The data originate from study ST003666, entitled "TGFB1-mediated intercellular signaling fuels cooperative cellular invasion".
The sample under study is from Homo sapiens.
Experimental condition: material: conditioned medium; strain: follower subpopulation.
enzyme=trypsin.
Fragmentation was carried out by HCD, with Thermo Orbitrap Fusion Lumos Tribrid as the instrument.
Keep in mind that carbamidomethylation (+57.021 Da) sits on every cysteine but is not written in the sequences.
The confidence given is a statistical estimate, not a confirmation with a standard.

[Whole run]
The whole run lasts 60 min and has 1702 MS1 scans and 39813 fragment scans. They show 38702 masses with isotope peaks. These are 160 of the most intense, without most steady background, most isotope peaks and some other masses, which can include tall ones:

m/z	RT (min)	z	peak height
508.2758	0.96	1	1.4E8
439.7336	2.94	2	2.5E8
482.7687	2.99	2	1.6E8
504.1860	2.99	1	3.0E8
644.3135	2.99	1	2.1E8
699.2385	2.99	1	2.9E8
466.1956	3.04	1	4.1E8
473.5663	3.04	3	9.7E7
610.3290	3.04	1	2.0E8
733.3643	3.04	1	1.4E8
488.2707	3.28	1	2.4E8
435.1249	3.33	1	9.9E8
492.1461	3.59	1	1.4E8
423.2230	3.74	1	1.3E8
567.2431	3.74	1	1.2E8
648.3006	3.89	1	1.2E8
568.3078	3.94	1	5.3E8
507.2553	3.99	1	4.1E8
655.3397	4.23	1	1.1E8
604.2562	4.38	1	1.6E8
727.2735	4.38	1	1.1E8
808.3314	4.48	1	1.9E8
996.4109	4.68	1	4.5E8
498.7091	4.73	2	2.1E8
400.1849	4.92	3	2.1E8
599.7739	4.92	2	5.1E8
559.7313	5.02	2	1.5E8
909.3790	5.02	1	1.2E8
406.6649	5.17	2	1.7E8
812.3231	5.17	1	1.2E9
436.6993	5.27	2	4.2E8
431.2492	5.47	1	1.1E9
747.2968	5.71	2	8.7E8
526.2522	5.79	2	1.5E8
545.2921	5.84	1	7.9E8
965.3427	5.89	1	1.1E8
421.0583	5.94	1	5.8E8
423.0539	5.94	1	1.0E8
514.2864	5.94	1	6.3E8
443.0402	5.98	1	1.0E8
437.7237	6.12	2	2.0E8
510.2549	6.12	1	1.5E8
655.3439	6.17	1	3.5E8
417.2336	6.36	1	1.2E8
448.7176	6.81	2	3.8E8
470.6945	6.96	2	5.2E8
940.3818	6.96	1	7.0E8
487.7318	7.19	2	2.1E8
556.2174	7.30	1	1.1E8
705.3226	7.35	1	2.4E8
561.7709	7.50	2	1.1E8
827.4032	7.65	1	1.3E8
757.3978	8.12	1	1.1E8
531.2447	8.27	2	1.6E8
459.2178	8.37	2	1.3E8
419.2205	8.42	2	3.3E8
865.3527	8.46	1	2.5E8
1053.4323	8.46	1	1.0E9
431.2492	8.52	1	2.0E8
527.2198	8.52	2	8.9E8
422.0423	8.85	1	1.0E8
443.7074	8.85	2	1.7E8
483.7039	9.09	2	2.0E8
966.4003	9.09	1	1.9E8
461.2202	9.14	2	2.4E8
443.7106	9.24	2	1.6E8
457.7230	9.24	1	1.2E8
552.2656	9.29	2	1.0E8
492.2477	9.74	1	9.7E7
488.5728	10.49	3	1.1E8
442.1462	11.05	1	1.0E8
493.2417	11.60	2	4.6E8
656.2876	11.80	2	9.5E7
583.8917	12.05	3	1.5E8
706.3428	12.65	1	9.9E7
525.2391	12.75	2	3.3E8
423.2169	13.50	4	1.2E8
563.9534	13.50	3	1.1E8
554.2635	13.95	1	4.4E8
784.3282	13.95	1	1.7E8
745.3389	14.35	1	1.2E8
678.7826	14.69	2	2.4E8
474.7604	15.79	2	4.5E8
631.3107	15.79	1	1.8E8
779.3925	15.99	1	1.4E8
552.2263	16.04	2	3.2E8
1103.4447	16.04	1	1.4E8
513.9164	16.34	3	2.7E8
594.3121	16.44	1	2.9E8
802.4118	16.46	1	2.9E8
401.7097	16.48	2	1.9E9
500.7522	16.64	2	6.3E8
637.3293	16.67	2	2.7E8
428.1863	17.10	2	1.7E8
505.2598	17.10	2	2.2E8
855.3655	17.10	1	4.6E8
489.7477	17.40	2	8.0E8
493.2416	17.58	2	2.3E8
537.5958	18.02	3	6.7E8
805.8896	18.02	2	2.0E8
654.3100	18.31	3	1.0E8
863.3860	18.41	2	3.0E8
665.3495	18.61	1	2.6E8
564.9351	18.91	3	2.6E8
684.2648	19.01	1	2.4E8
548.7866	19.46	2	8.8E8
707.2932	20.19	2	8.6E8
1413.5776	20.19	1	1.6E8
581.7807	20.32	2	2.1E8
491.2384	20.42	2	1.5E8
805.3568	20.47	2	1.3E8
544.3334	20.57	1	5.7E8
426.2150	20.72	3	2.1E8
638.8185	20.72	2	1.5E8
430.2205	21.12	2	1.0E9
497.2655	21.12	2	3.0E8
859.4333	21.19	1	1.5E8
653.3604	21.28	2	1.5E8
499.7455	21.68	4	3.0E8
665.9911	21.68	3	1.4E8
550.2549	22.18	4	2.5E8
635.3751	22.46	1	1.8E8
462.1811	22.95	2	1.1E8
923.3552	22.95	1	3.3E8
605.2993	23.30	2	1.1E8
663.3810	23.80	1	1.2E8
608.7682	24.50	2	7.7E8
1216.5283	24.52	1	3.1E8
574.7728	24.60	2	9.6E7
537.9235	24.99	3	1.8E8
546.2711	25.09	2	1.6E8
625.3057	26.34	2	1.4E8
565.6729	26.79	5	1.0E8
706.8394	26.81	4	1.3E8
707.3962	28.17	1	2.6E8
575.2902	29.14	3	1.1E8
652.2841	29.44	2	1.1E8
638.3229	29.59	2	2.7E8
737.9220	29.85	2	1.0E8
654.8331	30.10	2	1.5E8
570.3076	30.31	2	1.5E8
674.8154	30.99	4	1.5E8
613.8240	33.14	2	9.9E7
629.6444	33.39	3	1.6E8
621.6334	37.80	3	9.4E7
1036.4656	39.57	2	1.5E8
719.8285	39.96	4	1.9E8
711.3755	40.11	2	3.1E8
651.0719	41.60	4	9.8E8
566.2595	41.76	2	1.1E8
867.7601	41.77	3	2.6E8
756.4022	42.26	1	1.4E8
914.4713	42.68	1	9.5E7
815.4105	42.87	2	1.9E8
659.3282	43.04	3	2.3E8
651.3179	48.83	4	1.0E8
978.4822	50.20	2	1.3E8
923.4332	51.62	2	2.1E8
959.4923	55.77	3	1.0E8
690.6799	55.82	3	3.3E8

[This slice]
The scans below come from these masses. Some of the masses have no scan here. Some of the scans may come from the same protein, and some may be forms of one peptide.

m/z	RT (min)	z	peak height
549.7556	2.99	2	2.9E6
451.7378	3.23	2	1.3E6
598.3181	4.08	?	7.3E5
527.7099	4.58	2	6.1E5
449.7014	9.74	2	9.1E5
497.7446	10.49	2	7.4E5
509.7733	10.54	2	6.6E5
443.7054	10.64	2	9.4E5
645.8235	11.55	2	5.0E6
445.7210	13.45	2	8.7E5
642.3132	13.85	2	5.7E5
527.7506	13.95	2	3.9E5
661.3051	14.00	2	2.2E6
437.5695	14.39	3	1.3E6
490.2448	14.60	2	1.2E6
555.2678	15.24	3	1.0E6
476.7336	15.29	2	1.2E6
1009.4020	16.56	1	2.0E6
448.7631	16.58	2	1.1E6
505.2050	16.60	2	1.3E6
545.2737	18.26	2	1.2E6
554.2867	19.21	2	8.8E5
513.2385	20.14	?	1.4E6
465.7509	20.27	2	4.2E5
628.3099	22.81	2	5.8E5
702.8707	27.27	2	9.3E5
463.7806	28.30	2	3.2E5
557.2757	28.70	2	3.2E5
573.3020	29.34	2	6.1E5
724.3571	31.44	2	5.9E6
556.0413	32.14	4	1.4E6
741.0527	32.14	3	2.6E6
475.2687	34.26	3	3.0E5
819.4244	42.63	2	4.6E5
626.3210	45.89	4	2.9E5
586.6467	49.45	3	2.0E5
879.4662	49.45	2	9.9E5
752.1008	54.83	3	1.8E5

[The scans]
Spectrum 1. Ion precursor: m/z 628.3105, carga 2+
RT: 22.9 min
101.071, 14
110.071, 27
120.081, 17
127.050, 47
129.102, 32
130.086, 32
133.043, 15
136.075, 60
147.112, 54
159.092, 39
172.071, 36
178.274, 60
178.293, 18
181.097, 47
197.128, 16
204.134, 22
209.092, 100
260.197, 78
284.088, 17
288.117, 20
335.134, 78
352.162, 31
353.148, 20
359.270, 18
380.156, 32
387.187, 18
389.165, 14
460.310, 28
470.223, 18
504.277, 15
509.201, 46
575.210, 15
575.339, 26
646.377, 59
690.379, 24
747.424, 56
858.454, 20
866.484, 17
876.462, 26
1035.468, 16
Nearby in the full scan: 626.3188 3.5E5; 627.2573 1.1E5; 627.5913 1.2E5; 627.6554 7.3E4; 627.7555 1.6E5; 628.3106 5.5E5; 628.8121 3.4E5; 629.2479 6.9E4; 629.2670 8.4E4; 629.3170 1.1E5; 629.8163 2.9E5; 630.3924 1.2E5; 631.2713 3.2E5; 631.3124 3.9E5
Putative IDs: {"(pyro)-QPGNETADTVLK": "secure, 99%"}
Ion assignments: immonium Q = 101.071, y1-H2O = 129.102, y1-NH3 = 130.086, y1 = 147.112, int. GN = 172.071, a2 = 181.097, b2 = 209.092, y2 = 260.197, int. TAD = 288.117, a4 = 352.162, b4 = 380.156, int. ADTV = 387.187, int. TADT = 389.165, y4 = 460.310, b5 = 509.201, y5 = 575.339, y6 = 646.377, y7 = 747.424, y8-H2O = 858.454, y8 = 876.462

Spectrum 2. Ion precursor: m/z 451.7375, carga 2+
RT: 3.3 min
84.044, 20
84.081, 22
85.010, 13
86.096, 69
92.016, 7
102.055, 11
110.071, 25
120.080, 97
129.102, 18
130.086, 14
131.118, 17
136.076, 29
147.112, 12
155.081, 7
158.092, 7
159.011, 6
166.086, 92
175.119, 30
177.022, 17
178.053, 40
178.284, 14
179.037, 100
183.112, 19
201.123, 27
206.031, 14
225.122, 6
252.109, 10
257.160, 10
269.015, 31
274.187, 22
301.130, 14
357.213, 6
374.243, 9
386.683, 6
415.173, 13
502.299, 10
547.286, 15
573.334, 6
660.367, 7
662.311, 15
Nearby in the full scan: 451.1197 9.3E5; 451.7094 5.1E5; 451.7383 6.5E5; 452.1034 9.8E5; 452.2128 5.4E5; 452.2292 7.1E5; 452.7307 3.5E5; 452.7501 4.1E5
Putative IDs: {"QNSAEVVR": "probable, 90%"}
Ion assignments: immonium E-H2O = 84.044, immonium E = 102.055, y1-NH3 = 158.092, y1 = 175.119, y2-NH3 = 257.160, y2 = 274.187, y4 = 502.299, y5 = 573.334, y6 = 660.367

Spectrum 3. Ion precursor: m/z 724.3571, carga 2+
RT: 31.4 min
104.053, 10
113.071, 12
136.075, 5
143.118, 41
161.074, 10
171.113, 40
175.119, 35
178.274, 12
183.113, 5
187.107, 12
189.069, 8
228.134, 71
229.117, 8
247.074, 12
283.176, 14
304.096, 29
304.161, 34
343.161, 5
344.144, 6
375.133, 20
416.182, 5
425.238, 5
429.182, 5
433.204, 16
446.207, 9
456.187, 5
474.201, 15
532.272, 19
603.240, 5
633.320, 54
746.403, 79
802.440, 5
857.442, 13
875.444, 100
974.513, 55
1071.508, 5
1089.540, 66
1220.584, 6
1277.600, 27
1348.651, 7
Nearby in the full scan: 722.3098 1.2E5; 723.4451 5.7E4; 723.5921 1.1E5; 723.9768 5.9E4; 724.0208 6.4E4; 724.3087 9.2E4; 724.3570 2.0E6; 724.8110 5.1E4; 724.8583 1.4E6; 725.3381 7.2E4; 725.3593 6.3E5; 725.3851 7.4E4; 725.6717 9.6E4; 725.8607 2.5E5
Putative IDs: {"VAGMDVELTVEER": "secure, 99%"}
Ion assignments: immonium M = 104.053, a2 = 143.118, int. GM-CO = 161.074, b2 = 171.113, y1 = 175.119, int. GM = 189.069, b3 = 228.134, int. VE = 229.117, int. MD = 247.074, int. GMD = 304.096, y2 = 304.161, int. DVE = 344.144, int. AGMD = 375.133, y3-NH3 = 416.182, y3 = 433.204, a5 = 446.207, b5-H2O = 456.187, b5 = 474.201, y4 = 532.272, y5 = 633.320, y6 = 746.403, y7-H2O = 857.442, y7 = 875.444, y8 = 974.513, y9 = 1089.540, y10 = 1220.584, y11 = 1277.600, y12 = 1348.651

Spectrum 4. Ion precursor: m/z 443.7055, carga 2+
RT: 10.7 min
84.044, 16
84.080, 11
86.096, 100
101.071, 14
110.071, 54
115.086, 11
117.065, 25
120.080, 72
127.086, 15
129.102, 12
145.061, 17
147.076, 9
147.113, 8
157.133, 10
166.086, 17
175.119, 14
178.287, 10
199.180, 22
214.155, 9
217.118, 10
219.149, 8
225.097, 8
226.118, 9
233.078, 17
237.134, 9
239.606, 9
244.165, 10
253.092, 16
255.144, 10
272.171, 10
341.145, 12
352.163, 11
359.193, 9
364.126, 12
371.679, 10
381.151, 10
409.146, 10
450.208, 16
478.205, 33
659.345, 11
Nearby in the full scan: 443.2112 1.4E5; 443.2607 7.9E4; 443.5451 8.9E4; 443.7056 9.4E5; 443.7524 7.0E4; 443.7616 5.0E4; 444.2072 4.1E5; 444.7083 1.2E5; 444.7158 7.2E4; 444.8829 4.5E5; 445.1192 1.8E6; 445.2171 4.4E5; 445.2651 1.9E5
Putative IDs: no peptide assigned

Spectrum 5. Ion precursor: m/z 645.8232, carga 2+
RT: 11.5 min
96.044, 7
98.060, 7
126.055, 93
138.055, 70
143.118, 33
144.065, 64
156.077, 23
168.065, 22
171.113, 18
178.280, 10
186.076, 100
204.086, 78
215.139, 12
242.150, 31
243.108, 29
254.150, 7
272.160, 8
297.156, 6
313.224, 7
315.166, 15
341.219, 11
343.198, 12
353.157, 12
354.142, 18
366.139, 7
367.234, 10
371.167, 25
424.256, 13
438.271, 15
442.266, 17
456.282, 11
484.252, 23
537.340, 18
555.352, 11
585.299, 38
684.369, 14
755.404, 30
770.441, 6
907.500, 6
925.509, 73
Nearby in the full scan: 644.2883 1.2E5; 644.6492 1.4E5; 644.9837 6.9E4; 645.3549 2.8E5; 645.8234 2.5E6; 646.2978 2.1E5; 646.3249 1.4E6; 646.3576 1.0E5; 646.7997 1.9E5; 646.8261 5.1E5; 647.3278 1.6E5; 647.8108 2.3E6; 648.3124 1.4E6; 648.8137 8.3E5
Putative IDs: {"AVAVTLQSH, carrying O-linked sugar of composition HexNAc1Hex1 (+365.132 Da) at an undetermined site": "probable, 90%"}
Ion assignments: HexNAc fragment = 138.055, a2 = 143.118, HexNAc fragment = 144.065, y1 = 156.077, HexNAc-2H2O = 168.065, b2 = 171.113, HexNAc-H2O = 186.076, HexNAc = 204.086, int. TL = 215.139, b3 = 242.150, y2 = 243.108, int. AVT-H2O = 254.150, int. AVT = 272.160, a4 = 313.224, b4 = 341.219, int. TLQ = 343.198, y3-H2O = 353.157, y3-NH3 = 354.142, HexHexNAc = 366.139, y3 = 371.167, b5-H2O = 424.256, b5 = 442.266, y4 = 484.252, b6-H2O = 537.340, b6 = 555.352, y5 = 585.299, y6 = 684.369, y7 = 755.404, b8 = 770.441, Y0 = 925.509

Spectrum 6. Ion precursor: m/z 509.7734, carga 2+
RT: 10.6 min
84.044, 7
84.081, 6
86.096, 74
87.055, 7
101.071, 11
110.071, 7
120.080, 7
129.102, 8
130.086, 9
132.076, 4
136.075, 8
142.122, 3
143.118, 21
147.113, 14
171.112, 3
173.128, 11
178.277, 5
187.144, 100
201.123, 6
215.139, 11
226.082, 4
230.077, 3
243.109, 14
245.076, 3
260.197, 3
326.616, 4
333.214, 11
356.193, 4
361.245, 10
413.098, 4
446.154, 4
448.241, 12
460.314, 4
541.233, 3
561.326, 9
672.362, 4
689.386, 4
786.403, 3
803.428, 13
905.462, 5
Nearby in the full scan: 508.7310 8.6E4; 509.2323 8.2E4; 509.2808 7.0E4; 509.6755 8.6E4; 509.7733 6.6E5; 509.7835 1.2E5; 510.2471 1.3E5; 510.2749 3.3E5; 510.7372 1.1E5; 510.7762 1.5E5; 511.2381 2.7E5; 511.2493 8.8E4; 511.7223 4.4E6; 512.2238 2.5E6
Putative IDs: {"LSNDEVTIK": "secure, 99%"}
Ion assignments: immonium E-H2O = 84.044, immonium K-NH3 = 84.081, immonium L/I = 86.096, immonium N = 87.055, y1-H2O = 129.102, y1-NH3 = 130.086, y1 = 147.113, a2 = 173.128, b2 = 201.123, y2 = 260.197, y3 = 361.245, int. SNDE = 446.154, y4 = 460.314, b5-H2O = 541.233, y8 = 905.462

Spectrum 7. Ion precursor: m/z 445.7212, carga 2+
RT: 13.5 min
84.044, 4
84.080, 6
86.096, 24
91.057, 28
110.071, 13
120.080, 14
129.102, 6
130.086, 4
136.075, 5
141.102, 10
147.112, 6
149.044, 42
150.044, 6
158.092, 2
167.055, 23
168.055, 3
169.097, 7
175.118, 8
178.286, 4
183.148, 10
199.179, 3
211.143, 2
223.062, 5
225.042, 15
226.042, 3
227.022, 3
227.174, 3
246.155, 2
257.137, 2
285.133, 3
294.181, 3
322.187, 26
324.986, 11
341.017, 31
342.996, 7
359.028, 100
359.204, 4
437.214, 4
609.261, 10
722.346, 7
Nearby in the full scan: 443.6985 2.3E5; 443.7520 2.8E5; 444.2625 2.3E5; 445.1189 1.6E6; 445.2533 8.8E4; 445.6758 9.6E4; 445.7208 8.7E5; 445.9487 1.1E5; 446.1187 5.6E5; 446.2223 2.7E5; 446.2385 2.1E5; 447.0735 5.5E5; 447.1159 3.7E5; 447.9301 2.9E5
Putative IDs: {"APLGDDFR": "secure, 99%"}
Ion assignments: immonium L/I = 86.096, immonium F = 120.080, a2 = 141.102, y1-NH3 = 158.092, b2 = 169.097, y1 = 175.118, y2 = 322.187, y3 = 437.214, y5 = 609.261, y6 = 722.346

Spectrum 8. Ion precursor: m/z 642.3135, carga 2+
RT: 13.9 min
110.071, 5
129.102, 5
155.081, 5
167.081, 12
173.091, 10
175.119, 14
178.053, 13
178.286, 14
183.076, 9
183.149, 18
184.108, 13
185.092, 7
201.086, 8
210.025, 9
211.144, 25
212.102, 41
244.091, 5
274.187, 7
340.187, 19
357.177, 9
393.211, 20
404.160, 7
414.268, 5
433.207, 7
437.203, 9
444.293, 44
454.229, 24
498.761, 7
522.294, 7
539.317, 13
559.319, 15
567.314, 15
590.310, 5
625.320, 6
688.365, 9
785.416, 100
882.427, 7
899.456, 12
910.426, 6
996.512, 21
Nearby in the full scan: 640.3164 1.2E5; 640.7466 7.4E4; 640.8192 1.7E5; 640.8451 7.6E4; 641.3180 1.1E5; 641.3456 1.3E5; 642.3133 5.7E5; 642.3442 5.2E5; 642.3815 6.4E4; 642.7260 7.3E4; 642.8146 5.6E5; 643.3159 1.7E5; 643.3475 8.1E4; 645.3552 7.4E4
Putative IDs: {"EASPNPEDGIVR": "secure, 99%"}
Ion assignments: int. SP-H2O = 167.081, a2 = 173.091, y1 = 175.119, b2-H2O = 183.076, int. PN-CO = 184.108, int. SP = 185.092, b2 = 201.086, int. PN = 212.102, y2 = 274.187, y7^2 = 393.211, y4 = 444.293, y9^2 = 498.761, y5 = 559.319, y6 = 688.365, y7 = 785.416, y8-NH3 = 882.427, y8 = 899.456, y9 = 996.512

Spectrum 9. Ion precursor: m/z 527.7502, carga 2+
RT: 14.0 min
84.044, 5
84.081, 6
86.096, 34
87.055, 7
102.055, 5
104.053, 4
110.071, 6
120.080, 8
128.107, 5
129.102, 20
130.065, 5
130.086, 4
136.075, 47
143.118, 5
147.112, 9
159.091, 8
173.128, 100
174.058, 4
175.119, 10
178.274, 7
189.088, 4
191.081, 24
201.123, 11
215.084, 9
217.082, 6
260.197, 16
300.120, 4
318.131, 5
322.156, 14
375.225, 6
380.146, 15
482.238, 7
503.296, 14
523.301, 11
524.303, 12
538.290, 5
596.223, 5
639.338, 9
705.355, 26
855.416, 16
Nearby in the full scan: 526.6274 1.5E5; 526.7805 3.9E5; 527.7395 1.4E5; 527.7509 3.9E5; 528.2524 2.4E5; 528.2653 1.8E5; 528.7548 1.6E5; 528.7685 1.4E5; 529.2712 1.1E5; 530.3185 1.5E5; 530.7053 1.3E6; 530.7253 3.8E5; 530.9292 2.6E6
Putative IDs: {"YWSDLSQR": "uncertain, 55%"}
Ion assignments: immonium Q-NH3 = 84.044, immonium L/I = 86.096, immonium Y = 136.075, immonium W = 159.091, y1 = 175.119, a2 = 322.156, y4 = 503.296, y6 = 705.355

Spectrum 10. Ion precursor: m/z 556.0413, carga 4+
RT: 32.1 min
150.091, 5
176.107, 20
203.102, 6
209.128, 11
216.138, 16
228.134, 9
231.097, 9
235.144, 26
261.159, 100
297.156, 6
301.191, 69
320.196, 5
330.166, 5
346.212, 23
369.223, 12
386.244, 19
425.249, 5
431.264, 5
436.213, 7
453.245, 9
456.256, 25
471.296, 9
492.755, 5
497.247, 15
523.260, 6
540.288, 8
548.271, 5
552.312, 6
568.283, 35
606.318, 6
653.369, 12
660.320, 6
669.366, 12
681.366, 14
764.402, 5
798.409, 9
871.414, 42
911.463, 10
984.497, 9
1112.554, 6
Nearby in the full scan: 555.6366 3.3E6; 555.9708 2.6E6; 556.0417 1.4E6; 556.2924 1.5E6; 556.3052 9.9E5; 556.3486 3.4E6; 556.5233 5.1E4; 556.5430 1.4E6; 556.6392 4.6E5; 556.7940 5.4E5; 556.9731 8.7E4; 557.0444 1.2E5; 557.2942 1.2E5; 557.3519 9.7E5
Putative IDs: {"RNPEAITEVVQLPNHFSNR": "secure, 99%"}
Ion assignments: int. TEV = 330.166, y7^2 = 436.213, int. QLPN = 453.245, y8^2 = 492.755, b4 = 497.247, y4 = 523.260, a5 = 540.288, y9-NH3^2 = 548.271, b5 = 568.283, y10^2 = 606.318, a6 = 653.369, y5 = 660.320, b6 = 681.366, b7-H2O = 764.402, y7 = 871.414, b8 = 911.463, y8 = 984.497, y9 = 1112.554

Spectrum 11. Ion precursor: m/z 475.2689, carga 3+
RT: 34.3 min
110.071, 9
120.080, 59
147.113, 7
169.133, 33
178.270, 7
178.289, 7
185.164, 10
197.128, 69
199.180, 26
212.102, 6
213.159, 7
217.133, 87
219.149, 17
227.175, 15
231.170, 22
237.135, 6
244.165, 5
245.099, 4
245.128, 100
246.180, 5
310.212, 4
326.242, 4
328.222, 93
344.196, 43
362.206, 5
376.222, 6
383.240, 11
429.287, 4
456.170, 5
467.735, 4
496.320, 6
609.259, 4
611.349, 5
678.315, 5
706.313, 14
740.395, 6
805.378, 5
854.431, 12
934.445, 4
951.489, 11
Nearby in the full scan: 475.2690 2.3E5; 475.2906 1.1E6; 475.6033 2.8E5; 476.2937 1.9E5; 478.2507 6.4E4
Putative IDs: {"ILVFPNEDLHVK": "secure, 99%"}
Ion assignments: immonium H = 110.071, immonium F = 120.080, y1 = 147.113, a2 = 199.180, b2 = 227.175, y2 = 246.180, b3 = 326.242, int. VFP = 344.196, y3 = 383.240, int. PNED = 456.170, y8-NH3^2 = 467.735, y4 = 496.320, y5 = 611.349, int. PNEDLH = 706.313, y6 = 740.395, y7 = 854.431, y8-NH3 = 934.445, y8 = 951.489

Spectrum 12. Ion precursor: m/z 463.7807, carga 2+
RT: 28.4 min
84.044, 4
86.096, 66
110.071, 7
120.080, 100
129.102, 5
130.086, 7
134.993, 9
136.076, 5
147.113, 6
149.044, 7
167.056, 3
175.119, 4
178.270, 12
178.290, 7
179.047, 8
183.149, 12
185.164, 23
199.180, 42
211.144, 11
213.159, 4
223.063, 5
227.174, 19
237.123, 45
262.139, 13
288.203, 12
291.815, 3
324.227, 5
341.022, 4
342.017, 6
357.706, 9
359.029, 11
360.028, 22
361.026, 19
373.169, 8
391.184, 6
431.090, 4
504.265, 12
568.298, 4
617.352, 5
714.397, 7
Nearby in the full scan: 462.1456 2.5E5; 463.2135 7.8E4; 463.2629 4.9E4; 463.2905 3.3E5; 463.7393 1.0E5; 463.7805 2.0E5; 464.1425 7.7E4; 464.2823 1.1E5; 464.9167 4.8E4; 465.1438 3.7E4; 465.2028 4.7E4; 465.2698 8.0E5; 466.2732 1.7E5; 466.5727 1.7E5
Putative IDs: {"VLPLLEDK": "secure, 98%"}
Ion assignments: immonium E-H2O = 84.044, immonium L/I = 86.096, y1-H2O = 129.102, y1-NH3 = 130.086, y1 = 147.113, a2 = 185.164, b2 = 213.159, y2 = 262.139, int. LPL = 324.227, y6^2 = 357.706, y3-H2O = 373.169, y3 = 391.184, y4 = 504.265, int. PLLED = 568.298, y5 = 617.352, y6 = 714.397

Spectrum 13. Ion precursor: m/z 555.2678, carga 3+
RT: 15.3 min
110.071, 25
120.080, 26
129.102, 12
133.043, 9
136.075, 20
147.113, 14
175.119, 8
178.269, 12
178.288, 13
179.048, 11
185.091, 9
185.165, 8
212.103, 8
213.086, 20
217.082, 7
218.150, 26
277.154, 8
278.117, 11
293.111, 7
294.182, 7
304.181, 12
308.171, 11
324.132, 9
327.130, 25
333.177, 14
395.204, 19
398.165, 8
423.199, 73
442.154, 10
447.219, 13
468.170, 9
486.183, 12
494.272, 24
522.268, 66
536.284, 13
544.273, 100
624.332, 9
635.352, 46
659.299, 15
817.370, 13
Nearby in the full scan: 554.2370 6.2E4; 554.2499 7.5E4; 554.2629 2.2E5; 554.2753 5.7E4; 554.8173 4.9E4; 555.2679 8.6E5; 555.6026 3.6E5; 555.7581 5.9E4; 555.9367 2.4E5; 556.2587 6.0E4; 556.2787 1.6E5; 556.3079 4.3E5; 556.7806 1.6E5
Putative IDs: {"VDAHVIPDGTDPNDAK": "secure, 99%"}
Ion assignments: immonium H = 110.071, y1-H2O = 129.102, y1 = 147.113, int. PD-CO = 185.091, b4^2 = 212.103, int. PD = 213.086, int. TD = 217.082, y2 = 218.150, int. AHV = 308.171, int. DAH = 324.132, int. DPN = 327.130, y3 = 333.177, a4 = 395.204, int. PNDA = 398.165, b4 = 423.199, int. DPND = 442.154, y4 = 447.219, int. PDGTD = 486.183, a5 = 494.272, b5 = 522.268, y5 = 544.273, b6 = 635.352, y6 = 659.299, y8 = 817.370

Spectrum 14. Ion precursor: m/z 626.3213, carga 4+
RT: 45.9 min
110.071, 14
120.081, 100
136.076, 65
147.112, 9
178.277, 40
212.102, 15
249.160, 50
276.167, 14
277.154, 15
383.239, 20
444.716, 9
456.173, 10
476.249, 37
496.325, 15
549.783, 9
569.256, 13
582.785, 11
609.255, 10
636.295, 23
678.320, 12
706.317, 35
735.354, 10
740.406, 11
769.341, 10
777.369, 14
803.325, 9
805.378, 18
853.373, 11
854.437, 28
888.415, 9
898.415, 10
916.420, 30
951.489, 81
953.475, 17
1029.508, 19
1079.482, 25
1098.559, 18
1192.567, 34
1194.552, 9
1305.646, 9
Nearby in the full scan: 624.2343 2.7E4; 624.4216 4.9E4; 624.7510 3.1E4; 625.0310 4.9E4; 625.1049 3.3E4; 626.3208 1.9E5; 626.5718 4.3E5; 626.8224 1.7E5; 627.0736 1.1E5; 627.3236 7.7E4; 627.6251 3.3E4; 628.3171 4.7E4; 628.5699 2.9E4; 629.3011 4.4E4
Against scan 11, the neutral mass is about 1078.47 Da heavier. Shared peaks include that scan's y1, y3, y4, y7 and y8. Moved by the same mass: that scan's b2 to 1305.646 (b12 here).
Putative IDs: {"IYFTDHGSTGILVFPNEDLHVK": "secure, 99%"}
Ion assignments: immonium H = 110.071, immonium F = 120.081, immonium Y = 136.076, y1 = 147.112, int. PN = 212.102, a2 = 249.160, b2 = 277.154, y3 = 383.239, int. PNED = 456.173, y8^2 = 476.249, y4 = 496.325, y9^2 = 549.783, int. PNEDL = 569.256, int. PNEDLH = 706.317, y7 = 854.437, y8 = 951.489, b10 = 1079.482, y9 = 1098.559, b11 = 1192.567, b12 = 1305.646

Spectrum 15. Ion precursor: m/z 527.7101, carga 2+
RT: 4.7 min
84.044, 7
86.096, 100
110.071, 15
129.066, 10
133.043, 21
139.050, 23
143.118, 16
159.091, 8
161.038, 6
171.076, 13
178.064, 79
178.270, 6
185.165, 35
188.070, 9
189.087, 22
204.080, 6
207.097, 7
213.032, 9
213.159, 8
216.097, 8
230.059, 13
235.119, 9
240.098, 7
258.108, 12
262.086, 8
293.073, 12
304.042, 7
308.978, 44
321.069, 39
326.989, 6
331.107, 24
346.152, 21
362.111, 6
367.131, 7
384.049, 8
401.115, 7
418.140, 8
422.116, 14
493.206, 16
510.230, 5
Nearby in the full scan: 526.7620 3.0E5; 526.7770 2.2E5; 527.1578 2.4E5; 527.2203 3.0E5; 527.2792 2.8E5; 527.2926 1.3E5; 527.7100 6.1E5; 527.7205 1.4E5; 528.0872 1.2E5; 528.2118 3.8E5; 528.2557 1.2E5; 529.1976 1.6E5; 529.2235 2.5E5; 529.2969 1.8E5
Putative IDs: unknown

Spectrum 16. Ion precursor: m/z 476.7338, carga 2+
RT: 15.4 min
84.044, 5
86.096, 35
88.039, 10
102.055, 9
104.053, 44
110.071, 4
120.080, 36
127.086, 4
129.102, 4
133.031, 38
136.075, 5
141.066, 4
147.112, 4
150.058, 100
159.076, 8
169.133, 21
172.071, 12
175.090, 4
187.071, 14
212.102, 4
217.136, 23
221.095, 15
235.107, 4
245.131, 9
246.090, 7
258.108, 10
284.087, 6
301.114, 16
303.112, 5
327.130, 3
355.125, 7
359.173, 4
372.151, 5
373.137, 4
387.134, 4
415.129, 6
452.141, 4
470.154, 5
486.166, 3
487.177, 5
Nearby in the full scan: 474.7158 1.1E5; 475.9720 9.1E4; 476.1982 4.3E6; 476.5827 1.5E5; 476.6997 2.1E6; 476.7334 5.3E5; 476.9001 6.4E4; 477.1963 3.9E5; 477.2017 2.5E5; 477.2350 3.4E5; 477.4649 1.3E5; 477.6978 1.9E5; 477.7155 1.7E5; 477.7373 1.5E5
Putative IDs: unidentified

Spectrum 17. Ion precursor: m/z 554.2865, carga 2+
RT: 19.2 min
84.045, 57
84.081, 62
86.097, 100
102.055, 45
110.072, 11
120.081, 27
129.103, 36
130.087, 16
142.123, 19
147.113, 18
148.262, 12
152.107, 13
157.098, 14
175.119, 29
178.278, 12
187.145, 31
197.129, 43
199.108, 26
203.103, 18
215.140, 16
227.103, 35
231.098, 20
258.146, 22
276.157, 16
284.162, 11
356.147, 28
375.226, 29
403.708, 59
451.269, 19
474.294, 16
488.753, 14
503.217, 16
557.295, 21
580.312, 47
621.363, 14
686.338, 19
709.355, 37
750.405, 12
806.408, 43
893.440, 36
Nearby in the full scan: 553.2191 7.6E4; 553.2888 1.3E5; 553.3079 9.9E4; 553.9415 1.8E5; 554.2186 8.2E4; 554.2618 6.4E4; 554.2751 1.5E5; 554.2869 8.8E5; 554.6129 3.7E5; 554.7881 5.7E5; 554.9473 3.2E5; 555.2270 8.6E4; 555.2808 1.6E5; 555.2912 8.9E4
Putative IDs: {"LTSPEELYR": "secure, 99%"}
Ion assignments: immonium E-H2O = 84.045, immonium L/I = 86.097, immonium E = 102.055, y1 = 175.119, a2 = 187.145, b2-H2O = 197.129, int. PE-CO = 199.108, b2 = 215.140, int. PE = 227.103, b3-H2O = 284.162, int. PEE = 356.147, y6^2 = 403.708, y3 = 451.269, y4 = 580.312, y5 = 709.355, y6 = 806.408, y7 = 893.440

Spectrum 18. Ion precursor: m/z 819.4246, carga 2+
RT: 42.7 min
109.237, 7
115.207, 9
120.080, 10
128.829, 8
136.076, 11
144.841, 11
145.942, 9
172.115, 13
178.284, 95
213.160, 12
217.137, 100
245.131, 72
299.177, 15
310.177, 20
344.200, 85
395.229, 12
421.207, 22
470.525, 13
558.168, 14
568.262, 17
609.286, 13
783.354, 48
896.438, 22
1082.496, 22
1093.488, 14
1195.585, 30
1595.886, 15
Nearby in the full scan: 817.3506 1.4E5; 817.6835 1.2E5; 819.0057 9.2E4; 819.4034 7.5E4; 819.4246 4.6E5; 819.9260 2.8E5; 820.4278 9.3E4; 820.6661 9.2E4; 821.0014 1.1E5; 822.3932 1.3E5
Putative IDs: {"MIVVLGEIGGTEEYK": "secure, 99%"}
Ion assignments: immonium Y = 136.076, int. IV = 213.160, a2 = 217.137, b2 = 245.131, y2 = 310.177, b3 = 344.200, y3-H2O = 421.207, y4 = 568.262, y7 = 783.354, y8 = 896.438, y10 = 1082.496, y11 = 1195.585

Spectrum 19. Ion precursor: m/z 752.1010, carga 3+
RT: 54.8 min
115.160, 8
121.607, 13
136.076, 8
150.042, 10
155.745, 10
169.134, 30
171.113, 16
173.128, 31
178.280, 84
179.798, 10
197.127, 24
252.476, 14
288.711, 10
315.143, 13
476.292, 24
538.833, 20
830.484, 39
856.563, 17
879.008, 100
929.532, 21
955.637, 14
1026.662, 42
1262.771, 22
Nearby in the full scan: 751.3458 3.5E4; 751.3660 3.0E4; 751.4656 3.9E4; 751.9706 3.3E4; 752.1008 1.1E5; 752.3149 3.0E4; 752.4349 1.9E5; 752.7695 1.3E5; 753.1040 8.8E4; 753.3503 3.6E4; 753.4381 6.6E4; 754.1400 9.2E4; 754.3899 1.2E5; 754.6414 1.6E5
Putative IDs: {"SIPVTPPGQDHVAVTIQLLLR": "probable, 90%"}
Ion assignments: int. PV-CO = 169.134, int. VA = 171.113, a2 = 173.128, int. PV = 197.127, y15^2 = 830.484, y7 = 856.563, y16^2 = 879.008, y17^2 = 929.532, y8 = 955.637, y9 = 1026.662

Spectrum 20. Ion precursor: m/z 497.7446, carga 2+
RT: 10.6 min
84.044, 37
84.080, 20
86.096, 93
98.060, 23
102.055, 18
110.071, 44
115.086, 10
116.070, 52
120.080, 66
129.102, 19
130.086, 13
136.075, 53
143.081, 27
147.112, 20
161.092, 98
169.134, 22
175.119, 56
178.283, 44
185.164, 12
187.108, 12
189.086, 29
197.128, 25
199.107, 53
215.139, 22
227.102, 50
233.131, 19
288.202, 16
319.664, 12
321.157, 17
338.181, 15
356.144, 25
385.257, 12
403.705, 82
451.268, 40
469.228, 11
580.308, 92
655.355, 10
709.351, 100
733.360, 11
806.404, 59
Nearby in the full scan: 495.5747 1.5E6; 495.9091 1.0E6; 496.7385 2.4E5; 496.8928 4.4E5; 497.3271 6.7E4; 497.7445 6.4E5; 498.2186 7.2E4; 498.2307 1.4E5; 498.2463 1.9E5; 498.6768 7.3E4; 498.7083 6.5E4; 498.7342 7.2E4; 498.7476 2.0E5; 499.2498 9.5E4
Against scan 17, the neutral mass is about 113.08 Da lighter. Recurring here: scan 17's y1, y3, y4, y5, y6 and y6^2.
Putative IDs: {"TSPEELYR": "secure, 99%"}
Ion assignments: immonium E-H2O = 84.044, immonium L/I = 86.096, immonium E = 102.055, immonium Y = 136.075, a2 = 161.092, y1 = 175.119, b2 = 189.086, int. PE-CO = 199.107, int. PE = 227.102, y2-NH3 = 321.157, y2 = 338.181, int. PEE = 356.144, y6^2 = 403.705, y3 = 451.268, int. PEEL = 469.228, y4 = 580.308, y5 = 709.351, y6 = 806.404

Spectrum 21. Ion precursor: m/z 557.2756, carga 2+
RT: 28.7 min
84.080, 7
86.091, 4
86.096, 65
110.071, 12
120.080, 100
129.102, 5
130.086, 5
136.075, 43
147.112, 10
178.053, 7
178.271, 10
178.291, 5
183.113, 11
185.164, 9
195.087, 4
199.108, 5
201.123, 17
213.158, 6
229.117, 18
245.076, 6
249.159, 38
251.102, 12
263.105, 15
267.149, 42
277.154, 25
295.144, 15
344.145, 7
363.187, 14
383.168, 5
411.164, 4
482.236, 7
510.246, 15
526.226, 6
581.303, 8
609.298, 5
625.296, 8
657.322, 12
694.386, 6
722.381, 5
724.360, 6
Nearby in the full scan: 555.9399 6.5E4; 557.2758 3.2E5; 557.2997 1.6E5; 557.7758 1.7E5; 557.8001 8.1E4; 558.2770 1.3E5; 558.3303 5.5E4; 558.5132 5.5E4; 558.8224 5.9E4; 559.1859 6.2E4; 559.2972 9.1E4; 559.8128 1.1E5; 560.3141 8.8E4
Putative IDs: {"LDEVFFSEK": "favoured, 80%"}
Ion assignments: immonium K-NH3 = 84.080, immonium L/I = 86.096, immonium F = 120.080, y1-H2O = 129.102, y1-NH3 = 130.086, y1 = 147.112, a2 = 201.123, b2 = 229.117, int. DE = 245.076, int. FF-CO = 267.149, int. FF = 295.144, int. DEV = 344.145, y3 = 363.187, y5 = 657.322

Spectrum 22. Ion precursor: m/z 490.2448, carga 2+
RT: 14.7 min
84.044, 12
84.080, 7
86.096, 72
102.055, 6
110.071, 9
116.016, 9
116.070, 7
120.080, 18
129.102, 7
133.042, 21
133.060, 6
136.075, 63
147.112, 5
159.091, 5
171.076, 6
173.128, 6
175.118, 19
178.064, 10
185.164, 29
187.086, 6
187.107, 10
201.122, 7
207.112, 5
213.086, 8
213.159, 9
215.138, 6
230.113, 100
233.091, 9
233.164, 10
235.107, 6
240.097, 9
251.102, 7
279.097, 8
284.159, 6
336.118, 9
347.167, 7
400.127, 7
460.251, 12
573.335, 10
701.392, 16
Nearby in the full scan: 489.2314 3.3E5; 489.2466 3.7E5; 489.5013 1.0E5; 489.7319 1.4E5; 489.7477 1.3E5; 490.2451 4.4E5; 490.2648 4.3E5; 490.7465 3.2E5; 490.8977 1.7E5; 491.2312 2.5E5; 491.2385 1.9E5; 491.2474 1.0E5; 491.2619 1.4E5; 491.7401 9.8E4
Putative IDs: {"YDGALLGDR": "secure, 99%"}
Ion assignments: immonium L/I = 86.096, immonium Y = 136.075, y1 = 175.118, a2 = 251.102, b2 = 279.097, b3 = 336.118, y3 = 347.167, y4 = 460.251, y5 = 573.335, y7 = 701.392

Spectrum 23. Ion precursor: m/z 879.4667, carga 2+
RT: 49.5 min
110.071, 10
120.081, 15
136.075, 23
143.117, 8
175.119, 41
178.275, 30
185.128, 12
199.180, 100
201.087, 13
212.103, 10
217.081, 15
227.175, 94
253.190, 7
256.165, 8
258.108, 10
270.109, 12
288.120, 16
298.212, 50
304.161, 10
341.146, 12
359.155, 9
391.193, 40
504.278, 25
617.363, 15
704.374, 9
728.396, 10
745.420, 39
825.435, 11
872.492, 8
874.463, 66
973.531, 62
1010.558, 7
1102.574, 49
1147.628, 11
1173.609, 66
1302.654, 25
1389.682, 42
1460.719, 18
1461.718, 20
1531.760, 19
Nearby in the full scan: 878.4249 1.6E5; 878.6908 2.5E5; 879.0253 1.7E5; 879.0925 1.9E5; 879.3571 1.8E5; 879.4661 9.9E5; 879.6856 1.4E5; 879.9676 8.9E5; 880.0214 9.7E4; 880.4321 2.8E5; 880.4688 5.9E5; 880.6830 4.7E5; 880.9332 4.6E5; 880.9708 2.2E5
Putative IDs: {"LLAASEAEVEQLLSER": "secure, 99%"}
Ion assignments: y1 = 175.119, int. LA = 185.128, a2 = 199.180, int. EA = 201.087, int. SE = 217.081, b2 = 227.175, int. LAA = 256.165, int. EQ = 258.108, int. ASE-H2O = 270.109, int. ASE = 288.120, b3 = 298.212, y2 = 304.161, int. AASE = 359.155, y3 = 391.193, y4 = 504.278, y5 = 617.363, y6-NH3 = 728.396, y6 = 745.420, y7 = 874.463, y8 = 973.531, y9 = 1102.574, y10 = 1173.609, y11 = 1302.654, y12 = 1389.682, y13 = 1460.719, y13 M+1 = 1461.718, y14 = 1531.760

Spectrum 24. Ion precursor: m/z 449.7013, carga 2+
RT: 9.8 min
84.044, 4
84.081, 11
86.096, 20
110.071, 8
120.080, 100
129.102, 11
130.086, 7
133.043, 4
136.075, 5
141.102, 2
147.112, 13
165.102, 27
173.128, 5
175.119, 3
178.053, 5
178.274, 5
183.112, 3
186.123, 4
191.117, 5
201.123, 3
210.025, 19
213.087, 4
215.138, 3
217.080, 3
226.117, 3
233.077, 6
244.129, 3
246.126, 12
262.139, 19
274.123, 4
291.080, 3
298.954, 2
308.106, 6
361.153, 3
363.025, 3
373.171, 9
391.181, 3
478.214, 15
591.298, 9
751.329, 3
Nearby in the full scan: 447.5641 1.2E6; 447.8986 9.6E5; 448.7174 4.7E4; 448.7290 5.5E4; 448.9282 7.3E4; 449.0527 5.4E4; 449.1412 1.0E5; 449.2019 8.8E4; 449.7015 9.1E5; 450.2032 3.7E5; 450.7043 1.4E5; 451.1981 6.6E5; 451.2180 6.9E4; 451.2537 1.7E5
Putative IDs: {"FCLSEDK": "secure, 99%"}
Ion assignments: immonium E-H2O = 84.044, immonium K-NH3 = 84.081, immonium L/I = 86.096, immonium F = 120.080, y1-H2O = 129.102, y1-NH3 = 130.086, immonium C(cam) = 133.043, y1 = 147.112, int. LS-CO = 173.128, int. LS-H2O = 183.112, int. LS = 201.123, int. SE = 217.080, y2-H2O = 244.129, int. CL-CO = 246.126, y2 = 262.139, int. CL = 274.123, b2 = 308.106, int. CLS = 361.153, y3-H2O = 373.171, y3 = 391.181, y4 = 478.214, y5 = 591.298, y6 = 751.329

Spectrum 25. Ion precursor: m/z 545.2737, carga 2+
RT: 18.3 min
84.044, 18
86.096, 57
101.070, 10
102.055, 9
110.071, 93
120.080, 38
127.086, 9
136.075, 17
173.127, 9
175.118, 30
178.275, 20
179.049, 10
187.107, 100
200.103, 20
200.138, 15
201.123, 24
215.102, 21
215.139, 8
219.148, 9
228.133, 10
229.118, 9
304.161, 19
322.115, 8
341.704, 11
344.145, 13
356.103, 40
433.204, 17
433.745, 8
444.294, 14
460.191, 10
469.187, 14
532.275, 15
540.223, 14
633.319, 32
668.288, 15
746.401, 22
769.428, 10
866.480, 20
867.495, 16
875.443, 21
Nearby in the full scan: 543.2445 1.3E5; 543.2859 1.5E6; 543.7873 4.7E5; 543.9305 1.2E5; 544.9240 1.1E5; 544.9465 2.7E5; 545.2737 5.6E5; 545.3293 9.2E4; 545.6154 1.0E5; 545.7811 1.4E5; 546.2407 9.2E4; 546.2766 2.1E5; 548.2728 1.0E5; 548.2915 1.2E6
Relative to scan 3, this peptide measures about 358.17 Da lighter. The peaks in common include scan 3's y1, y2, y3, y4, y5, y6 and y7.
Putative IDs: {"DVELTVEER": "secure, 99%"}
Ion assignments: immonium E-H2O = 84.044, immonium L/I = 86.096, immonium E = 102.055, int. TV-CO = 173.127, y1 = 175.118, a2 = 187.107, int. TV = 201.123, b2 = 215.102, int. LT = 215.139, int. VE = 229.118, y2 = 304.161, b3 = 344.145, y3 = 433.204, y4 = 532.275, y5 = 633.319, y6 = 746.401, y7 = 875.443

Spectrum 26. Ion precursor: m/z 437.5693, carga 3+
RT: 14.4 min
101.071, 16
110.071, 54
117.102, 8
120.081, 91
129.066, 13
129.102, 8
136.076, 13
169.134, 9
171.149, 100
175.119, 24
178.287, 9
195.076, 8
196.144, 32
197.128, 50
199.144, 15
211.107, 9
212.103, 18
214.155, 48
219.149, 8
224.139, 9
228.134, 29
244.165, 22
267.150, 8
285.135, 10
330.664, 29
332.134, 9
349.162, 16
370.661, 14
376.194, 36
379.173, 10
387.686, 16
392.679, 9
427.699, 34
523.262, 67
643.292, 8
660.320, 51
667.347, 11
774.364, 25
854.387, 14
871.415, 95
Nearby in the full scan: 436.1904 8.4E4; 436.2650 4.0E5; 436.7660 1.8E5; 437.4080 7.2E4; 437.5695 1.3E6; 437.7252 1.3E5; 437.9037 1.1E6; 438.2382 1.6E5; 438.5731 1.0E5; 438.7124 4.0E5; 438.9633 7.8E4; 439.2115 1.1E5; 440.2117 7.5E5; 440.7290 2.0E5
Relative to scan 10, this peptide measures about 910.45 Da lighter. Recurring here: scan 10's y4, y5 and y7.
Putative IDs: {"VVQLPNHFSNR": "secure, 99%"}
Ion assignments: immonium Q = 101.071, immonium H = 110.071, immonium F = 120.081, a2 = 171.149, y1 = 175.119, b2 = 199.144, int. PN = 212.103, int. VQ = 228.134, int. HF = 285.135, y5^2 = 330.664, int. PNH = 349.162, y3 = 376.194, y6-NH3^2 = 379.173, y6^2 = 387.686, y7-NH3^2 = 427.699, y4 = 523.262, y5-NH3 = 643.292, y5 = 660.320, y6 = 774.364, y7-NH3 = 854.387, y7 = 871.415

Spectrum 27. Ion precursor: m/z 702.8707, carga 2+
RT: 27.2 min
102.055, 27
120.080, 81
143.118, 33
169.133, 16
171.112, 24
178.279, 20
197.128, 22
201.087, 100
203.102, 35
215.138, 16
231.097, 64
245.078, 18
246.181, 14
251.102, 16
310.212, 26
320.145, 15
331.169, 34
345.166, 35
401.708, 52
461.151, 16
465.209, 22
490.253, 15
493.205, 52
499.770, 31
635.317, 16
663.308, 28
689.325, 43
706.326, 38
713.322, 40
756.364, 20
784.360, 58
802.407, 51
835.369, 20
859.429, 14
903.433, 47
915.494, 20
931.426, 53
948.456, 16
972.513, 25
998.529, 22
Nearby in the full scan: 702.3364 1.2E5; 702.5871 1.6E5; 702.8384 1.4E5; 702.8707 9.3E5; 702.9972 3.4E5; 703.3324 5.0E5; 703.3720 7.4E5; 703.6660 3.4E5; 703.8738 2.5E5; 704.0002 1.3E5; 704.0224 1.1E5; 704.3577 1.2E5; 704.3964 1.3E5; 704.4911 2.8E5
Putative IDs: {"VAPEEHPVLLTEA": "probable, 85%"}
Ion assignments: immonium E = 102.055, a2 = 143.118, b2 = 171.112, y2-H2O = 201.087, y3 = 320.145, a6 = 635.317, b6 = 663.308, b8 = 859.429, b9 = 972.513

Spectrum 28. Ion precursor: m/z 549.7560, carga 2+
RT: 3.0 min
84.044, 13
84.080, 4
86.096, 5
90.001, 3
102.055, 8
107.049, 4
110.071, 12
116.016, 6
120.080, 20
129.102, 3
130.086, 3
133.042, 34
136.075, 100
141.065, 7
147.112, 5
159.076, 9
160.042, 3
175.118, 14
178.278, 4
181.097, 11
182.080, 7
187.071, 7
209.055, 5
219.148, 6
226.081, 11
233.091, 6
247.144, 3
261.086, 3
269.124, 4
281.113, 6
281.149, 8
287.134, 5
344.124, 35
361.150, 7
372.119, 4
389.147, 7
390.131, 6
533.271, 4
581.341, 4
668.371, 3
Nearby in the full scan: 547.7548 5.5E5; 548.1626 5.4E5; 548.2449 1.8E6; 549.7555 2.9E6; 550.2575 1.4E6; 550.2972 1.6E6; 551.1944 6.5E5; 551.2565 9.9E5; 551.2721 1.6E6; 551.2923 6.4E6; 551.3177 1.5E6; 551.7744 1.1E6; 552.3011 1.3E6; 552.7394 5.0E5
Putative IDs: {"GEEDSPSHIK": "probable, 90%"}
Ion assignments: immonium E-H2O = 84.044, immonium K-NH3 = 84.080, immonium L/I = 86.096, immonium E = 102.055, immonium H = 110.071, y1-H2O = 129.102, y1-NH3 = 130.086, y1 = 147.112, a2 = 159.076, b2 = 187.071, y5 = 581.341, y6 = 668.371

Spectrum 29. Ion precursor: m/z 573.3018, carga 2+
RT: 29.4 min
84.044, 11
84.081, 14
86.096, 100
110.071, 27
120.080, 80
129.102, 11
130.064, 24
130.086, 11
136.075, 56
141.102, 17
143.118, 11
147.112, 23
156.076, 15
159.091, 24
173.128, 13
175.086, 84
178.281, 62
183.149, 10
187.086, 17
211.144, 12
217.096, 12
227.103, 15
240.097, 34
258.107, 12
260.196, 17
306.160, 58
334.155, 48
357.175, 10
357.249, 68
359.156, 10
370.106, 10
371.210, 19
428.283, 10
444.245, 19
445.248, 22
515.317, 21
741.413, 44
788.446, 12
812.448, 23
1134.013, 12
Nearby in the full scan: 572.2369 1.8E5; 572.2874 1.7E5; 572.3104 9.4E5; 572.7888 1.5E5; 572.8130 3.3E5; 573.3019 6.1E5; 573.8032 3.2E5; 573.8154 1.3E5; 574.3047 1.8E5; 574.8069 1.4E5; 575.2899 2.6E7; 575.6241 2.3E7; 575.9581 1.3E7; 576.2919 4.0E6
Putative IDs: {"FWAPESAPLK": "secure, 99%"}
Ion assignments: immonium E-H2O = 84.044, immonium K-NH3 = 84.081, immonium L/I = 86.096, immonium F = 120.080, y1-H2O = 129.102, y1-NH3 = 130.086, y1 = 147.112, immonium W = 159.091, int. PL-CO = 183.149, int. PL = 211.144, int. PE = 227.103, y2 = 260.196, a2 = 306.160, b2 = 334.155, y3 = 357.249, y7^2 = 371.210, y4 = 428.283, y5 = 515.317, y7 = 741.413, y8 = 812.448

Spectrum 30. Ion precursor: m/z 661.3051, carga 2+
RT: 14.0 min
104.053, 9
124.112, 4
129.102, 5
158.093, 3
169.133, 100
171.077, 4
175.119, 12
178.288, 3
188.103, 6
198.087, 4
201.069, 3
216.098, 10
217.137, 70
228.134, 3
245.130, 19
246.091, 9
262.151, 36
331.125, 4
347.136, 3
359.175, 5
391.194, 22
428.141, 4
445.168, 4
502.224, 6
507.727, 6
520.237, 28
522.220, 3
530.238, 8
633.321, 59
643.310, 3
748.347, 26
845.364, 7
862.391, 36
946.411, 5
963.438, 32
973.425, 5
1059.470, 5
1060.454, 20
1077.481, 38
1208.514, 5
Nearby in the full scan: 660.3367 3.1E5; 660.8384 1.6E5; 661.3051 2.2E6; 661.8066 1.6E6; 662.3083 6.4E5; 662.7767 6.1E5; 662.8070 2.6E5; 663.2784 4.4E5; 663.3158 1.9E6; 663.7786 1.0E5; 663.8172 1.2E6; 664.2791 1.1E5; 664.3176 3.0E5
Putative IDs: {"LMNTNDLEESR": "secure, 99%"}
Ion assignments: immonium M = 104.053, y1-NH3 = 158.093, y1 = 175.119, int. NT-CO = 188.103, int. NT-H2O = 198.087, int. NT = 216.098, a2 = 217.137, b2 = 245.130, int. MN = 246.091, y2 = 262.151, int. TND = 331.125, int. MNT = 347.136, b3 = 359.175, y3 = 391.194, int. NTND = 445.168, y4-H2O = 502.224, y4 = 520.237, y9-H2O^2 = 530.238, y5 = 633.321, y6 = 748.347, y7-NH3 = 845.364, y7 = 862.391, y8-NH3 = 946.411, y8 = 963.438, y9-H2O = 1059.470, b9 = 1060.454, y9 = 1077.481, y10 = 1208.514

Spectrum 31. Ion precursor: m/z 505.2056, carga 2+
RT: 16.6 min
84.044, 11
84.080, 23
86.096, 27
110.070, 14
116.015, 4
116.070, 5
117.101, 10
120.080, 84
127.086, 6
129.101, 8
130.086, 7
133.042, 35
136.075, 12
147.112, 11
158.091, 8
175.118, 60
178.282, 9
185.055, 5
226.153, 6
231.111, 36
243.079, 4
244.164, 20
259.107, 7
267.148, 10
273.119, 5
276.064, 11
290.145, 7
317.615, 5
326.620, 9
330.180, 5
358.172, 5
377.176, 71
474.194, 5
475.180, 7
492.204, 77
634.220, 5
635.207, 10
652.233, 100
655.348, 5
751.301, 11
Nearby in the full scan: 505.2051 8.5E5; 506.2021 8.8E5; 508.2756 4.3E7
Putative IDs: {"(pyro)-QFVCDSDR": "secure, 99%"}
Ion assignments: a1 = 84.044, immonium F = 120.080, immonium C(cam) = 133.042, y1-NH3 = 158.091, y1 = 175.118, a2 = 231.111, b2 = 259.107, y2-NH3 = 273.119, int. CD = 276.064, y2 = 290.145, y5-H2O^2 = 317.615, y5^2 = 326.620, a3 = 330.180, b3 = 358.172, y3 = 377.176, y4-H2O = 474.194, y4-NH3 = 475.180, y4 = 492.204, y5-H2O = 634.220, y5-NH3 = 635.207, y5 = 652.233, y6 = 751.301

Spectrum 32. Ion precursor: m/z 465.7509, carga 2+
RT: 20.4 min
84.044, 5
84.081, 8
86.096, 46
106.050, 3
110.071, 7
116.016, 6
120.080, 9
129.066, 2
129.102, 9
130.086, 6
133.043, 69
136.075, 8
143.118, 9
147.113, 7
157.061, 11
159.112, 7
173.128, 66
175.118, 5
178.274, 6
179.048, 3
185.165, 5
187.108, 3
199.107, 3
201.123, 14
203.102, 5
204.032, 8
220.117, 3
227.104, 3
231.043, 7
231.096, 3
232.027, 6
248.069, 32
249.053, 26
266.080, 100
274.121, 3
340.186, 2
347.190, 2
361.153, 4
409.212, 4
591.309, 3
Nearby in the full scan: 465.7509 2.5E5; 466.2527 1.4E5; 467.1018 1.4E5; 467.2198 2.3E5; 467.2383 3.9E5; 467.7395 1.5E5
Putative IDs: {"LPELMAEK": "outside chance, 30%"}
Ion assignments: immonium E-H2O = 84.044, immonium K-NH3 = 84.081, immonium L/I = 86.096, y1-H2O = 129.102, y1-NH3 = 130.086, y1 = 147.113, b3 = 340.186, y3 = 347.190, y7^2 = 409.212, y5 = 591.309

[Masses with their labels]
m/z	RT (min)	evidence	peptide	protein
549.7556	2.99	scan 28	GEEDSPSHIK	STC1
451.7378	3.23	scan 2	QNSAEVVR	STC1
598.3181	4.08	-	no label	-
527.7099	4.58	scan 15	no label	-
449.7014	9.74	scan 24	FCLSEDK	CFL1
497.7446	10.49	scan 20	TSPEELYR	AHSA1
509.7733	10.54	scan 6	LSNDEVTIK	TFG
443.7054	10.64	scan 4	no label	-
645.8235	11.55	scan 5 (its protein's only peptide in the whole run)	AVAVTLQSH, carrying O-linked sugar of composition HexNAc1Hex1 (+365.132 Da) at an undetermined site	YIPF3 (rests on one peptide)
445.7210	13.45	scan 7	APLGDDFR	MAN2A1
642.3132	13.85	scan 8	EASPNPEDGIVR	PLXNB2
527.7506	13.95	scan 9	YWSDLSQR (uncertain)	LDLR, if the peptide is right
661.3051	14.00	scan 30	LMNTNDLEESR	LGMN
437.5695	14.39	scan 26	VVQLPNHFSNR	STC1
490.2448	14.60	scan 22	YDGALLGDR	EIF4H
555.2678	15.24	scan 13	VDAHVIPDGTDPNDAK	SEMA3C
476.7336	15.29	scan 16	no label	-
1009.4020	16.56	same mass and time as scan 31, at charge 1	(pyro)-QFVCDSDR	LDLR
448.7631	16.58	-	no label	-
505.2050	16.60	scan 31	(pyro)-QFVCDSDR	LDLR
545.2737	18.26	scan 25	DVELTVEER	YWHAE
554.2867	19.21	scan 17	LTSPEELYR	AHSA1
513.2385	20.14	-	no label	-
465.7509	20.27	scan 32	LPELMAEK (only a guess)	KHDRBS1 (or a close relative), if the peptide is right
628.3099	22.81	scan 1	(pyro)-QPGNETADTVLK	VBP1
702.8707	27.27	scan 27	VAPEEHPVLLTEA	ACTG1 (or a close relative)
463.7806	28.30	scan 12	VLPLLEDK	TWF1 (or a close relative)
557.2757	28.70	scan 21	LDEVFFSEK (uncertain)	PSMA4, if the peptide is right
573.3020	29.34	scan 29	FWAPESAPLK	CFL1 (or a close relative)
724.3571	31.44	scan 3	VAGMDVELTVEER	YWHAE
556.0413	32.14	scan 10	RNPEAITEVVQLPNHFSNR	STC1
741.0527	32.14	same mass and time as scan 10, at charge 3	RNPEAITEVVQLPNHFSNR	STC1
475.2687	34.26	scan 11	ILVFPNEDLHVK	LGMN
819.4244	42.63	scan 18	MIVVLGEIGGTEEYK	ACLY
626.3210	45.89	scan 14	IYFTDHGSTGILVFPNEDLHVK	LGMN
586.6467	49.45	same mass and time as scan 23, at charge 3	LLAASEAEVEQLLSER	LGMN
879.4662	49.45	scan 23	LLAASEAEVEQLLSER	LGMN
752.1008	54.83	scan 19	SIPVTPPGQDHVAVTIQLLLR	PLXNB2

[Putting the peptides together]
- Scans 2, 10, 26 and 28: 4 peptides of Stanniocalcin-1 (STC1, P52823). These scans cover residues 37-44, 140-158 and 231-240 of its 247 residues.
- Scans 3 and 25: 2 peptides of 14-3-3 protein epsilon (YWHAE, P62258). These scans cover residues 30-42 of its 255 residues.
- Scans 8 and 19: 2 peptides of Plexin-B2 (PLXNB2, O15031). These scans cover residues 579-599 and 648-659 of its 1838 residues.
- Scans 11, 14, 23 and 30: 4 peptides of Legumain (LGMN, Q99538). These scans cover residues 143-164, 319-329 and 355-370 of its 433 residues.
- Scans 17 and 20: 2 peptides of Activator of 90 kDa heat shock protein ATPase homolog 1 (AHSA1, O95433). These scans cover residues 216-224 of its 338 residues.
- Scans 24 and 29: 2 peptides of Cofilin-1 (CFL1, P23528). These scans cover residues 38-44 and 103-112 of its 166 residues. 1 of the peptides could also come from a close relative.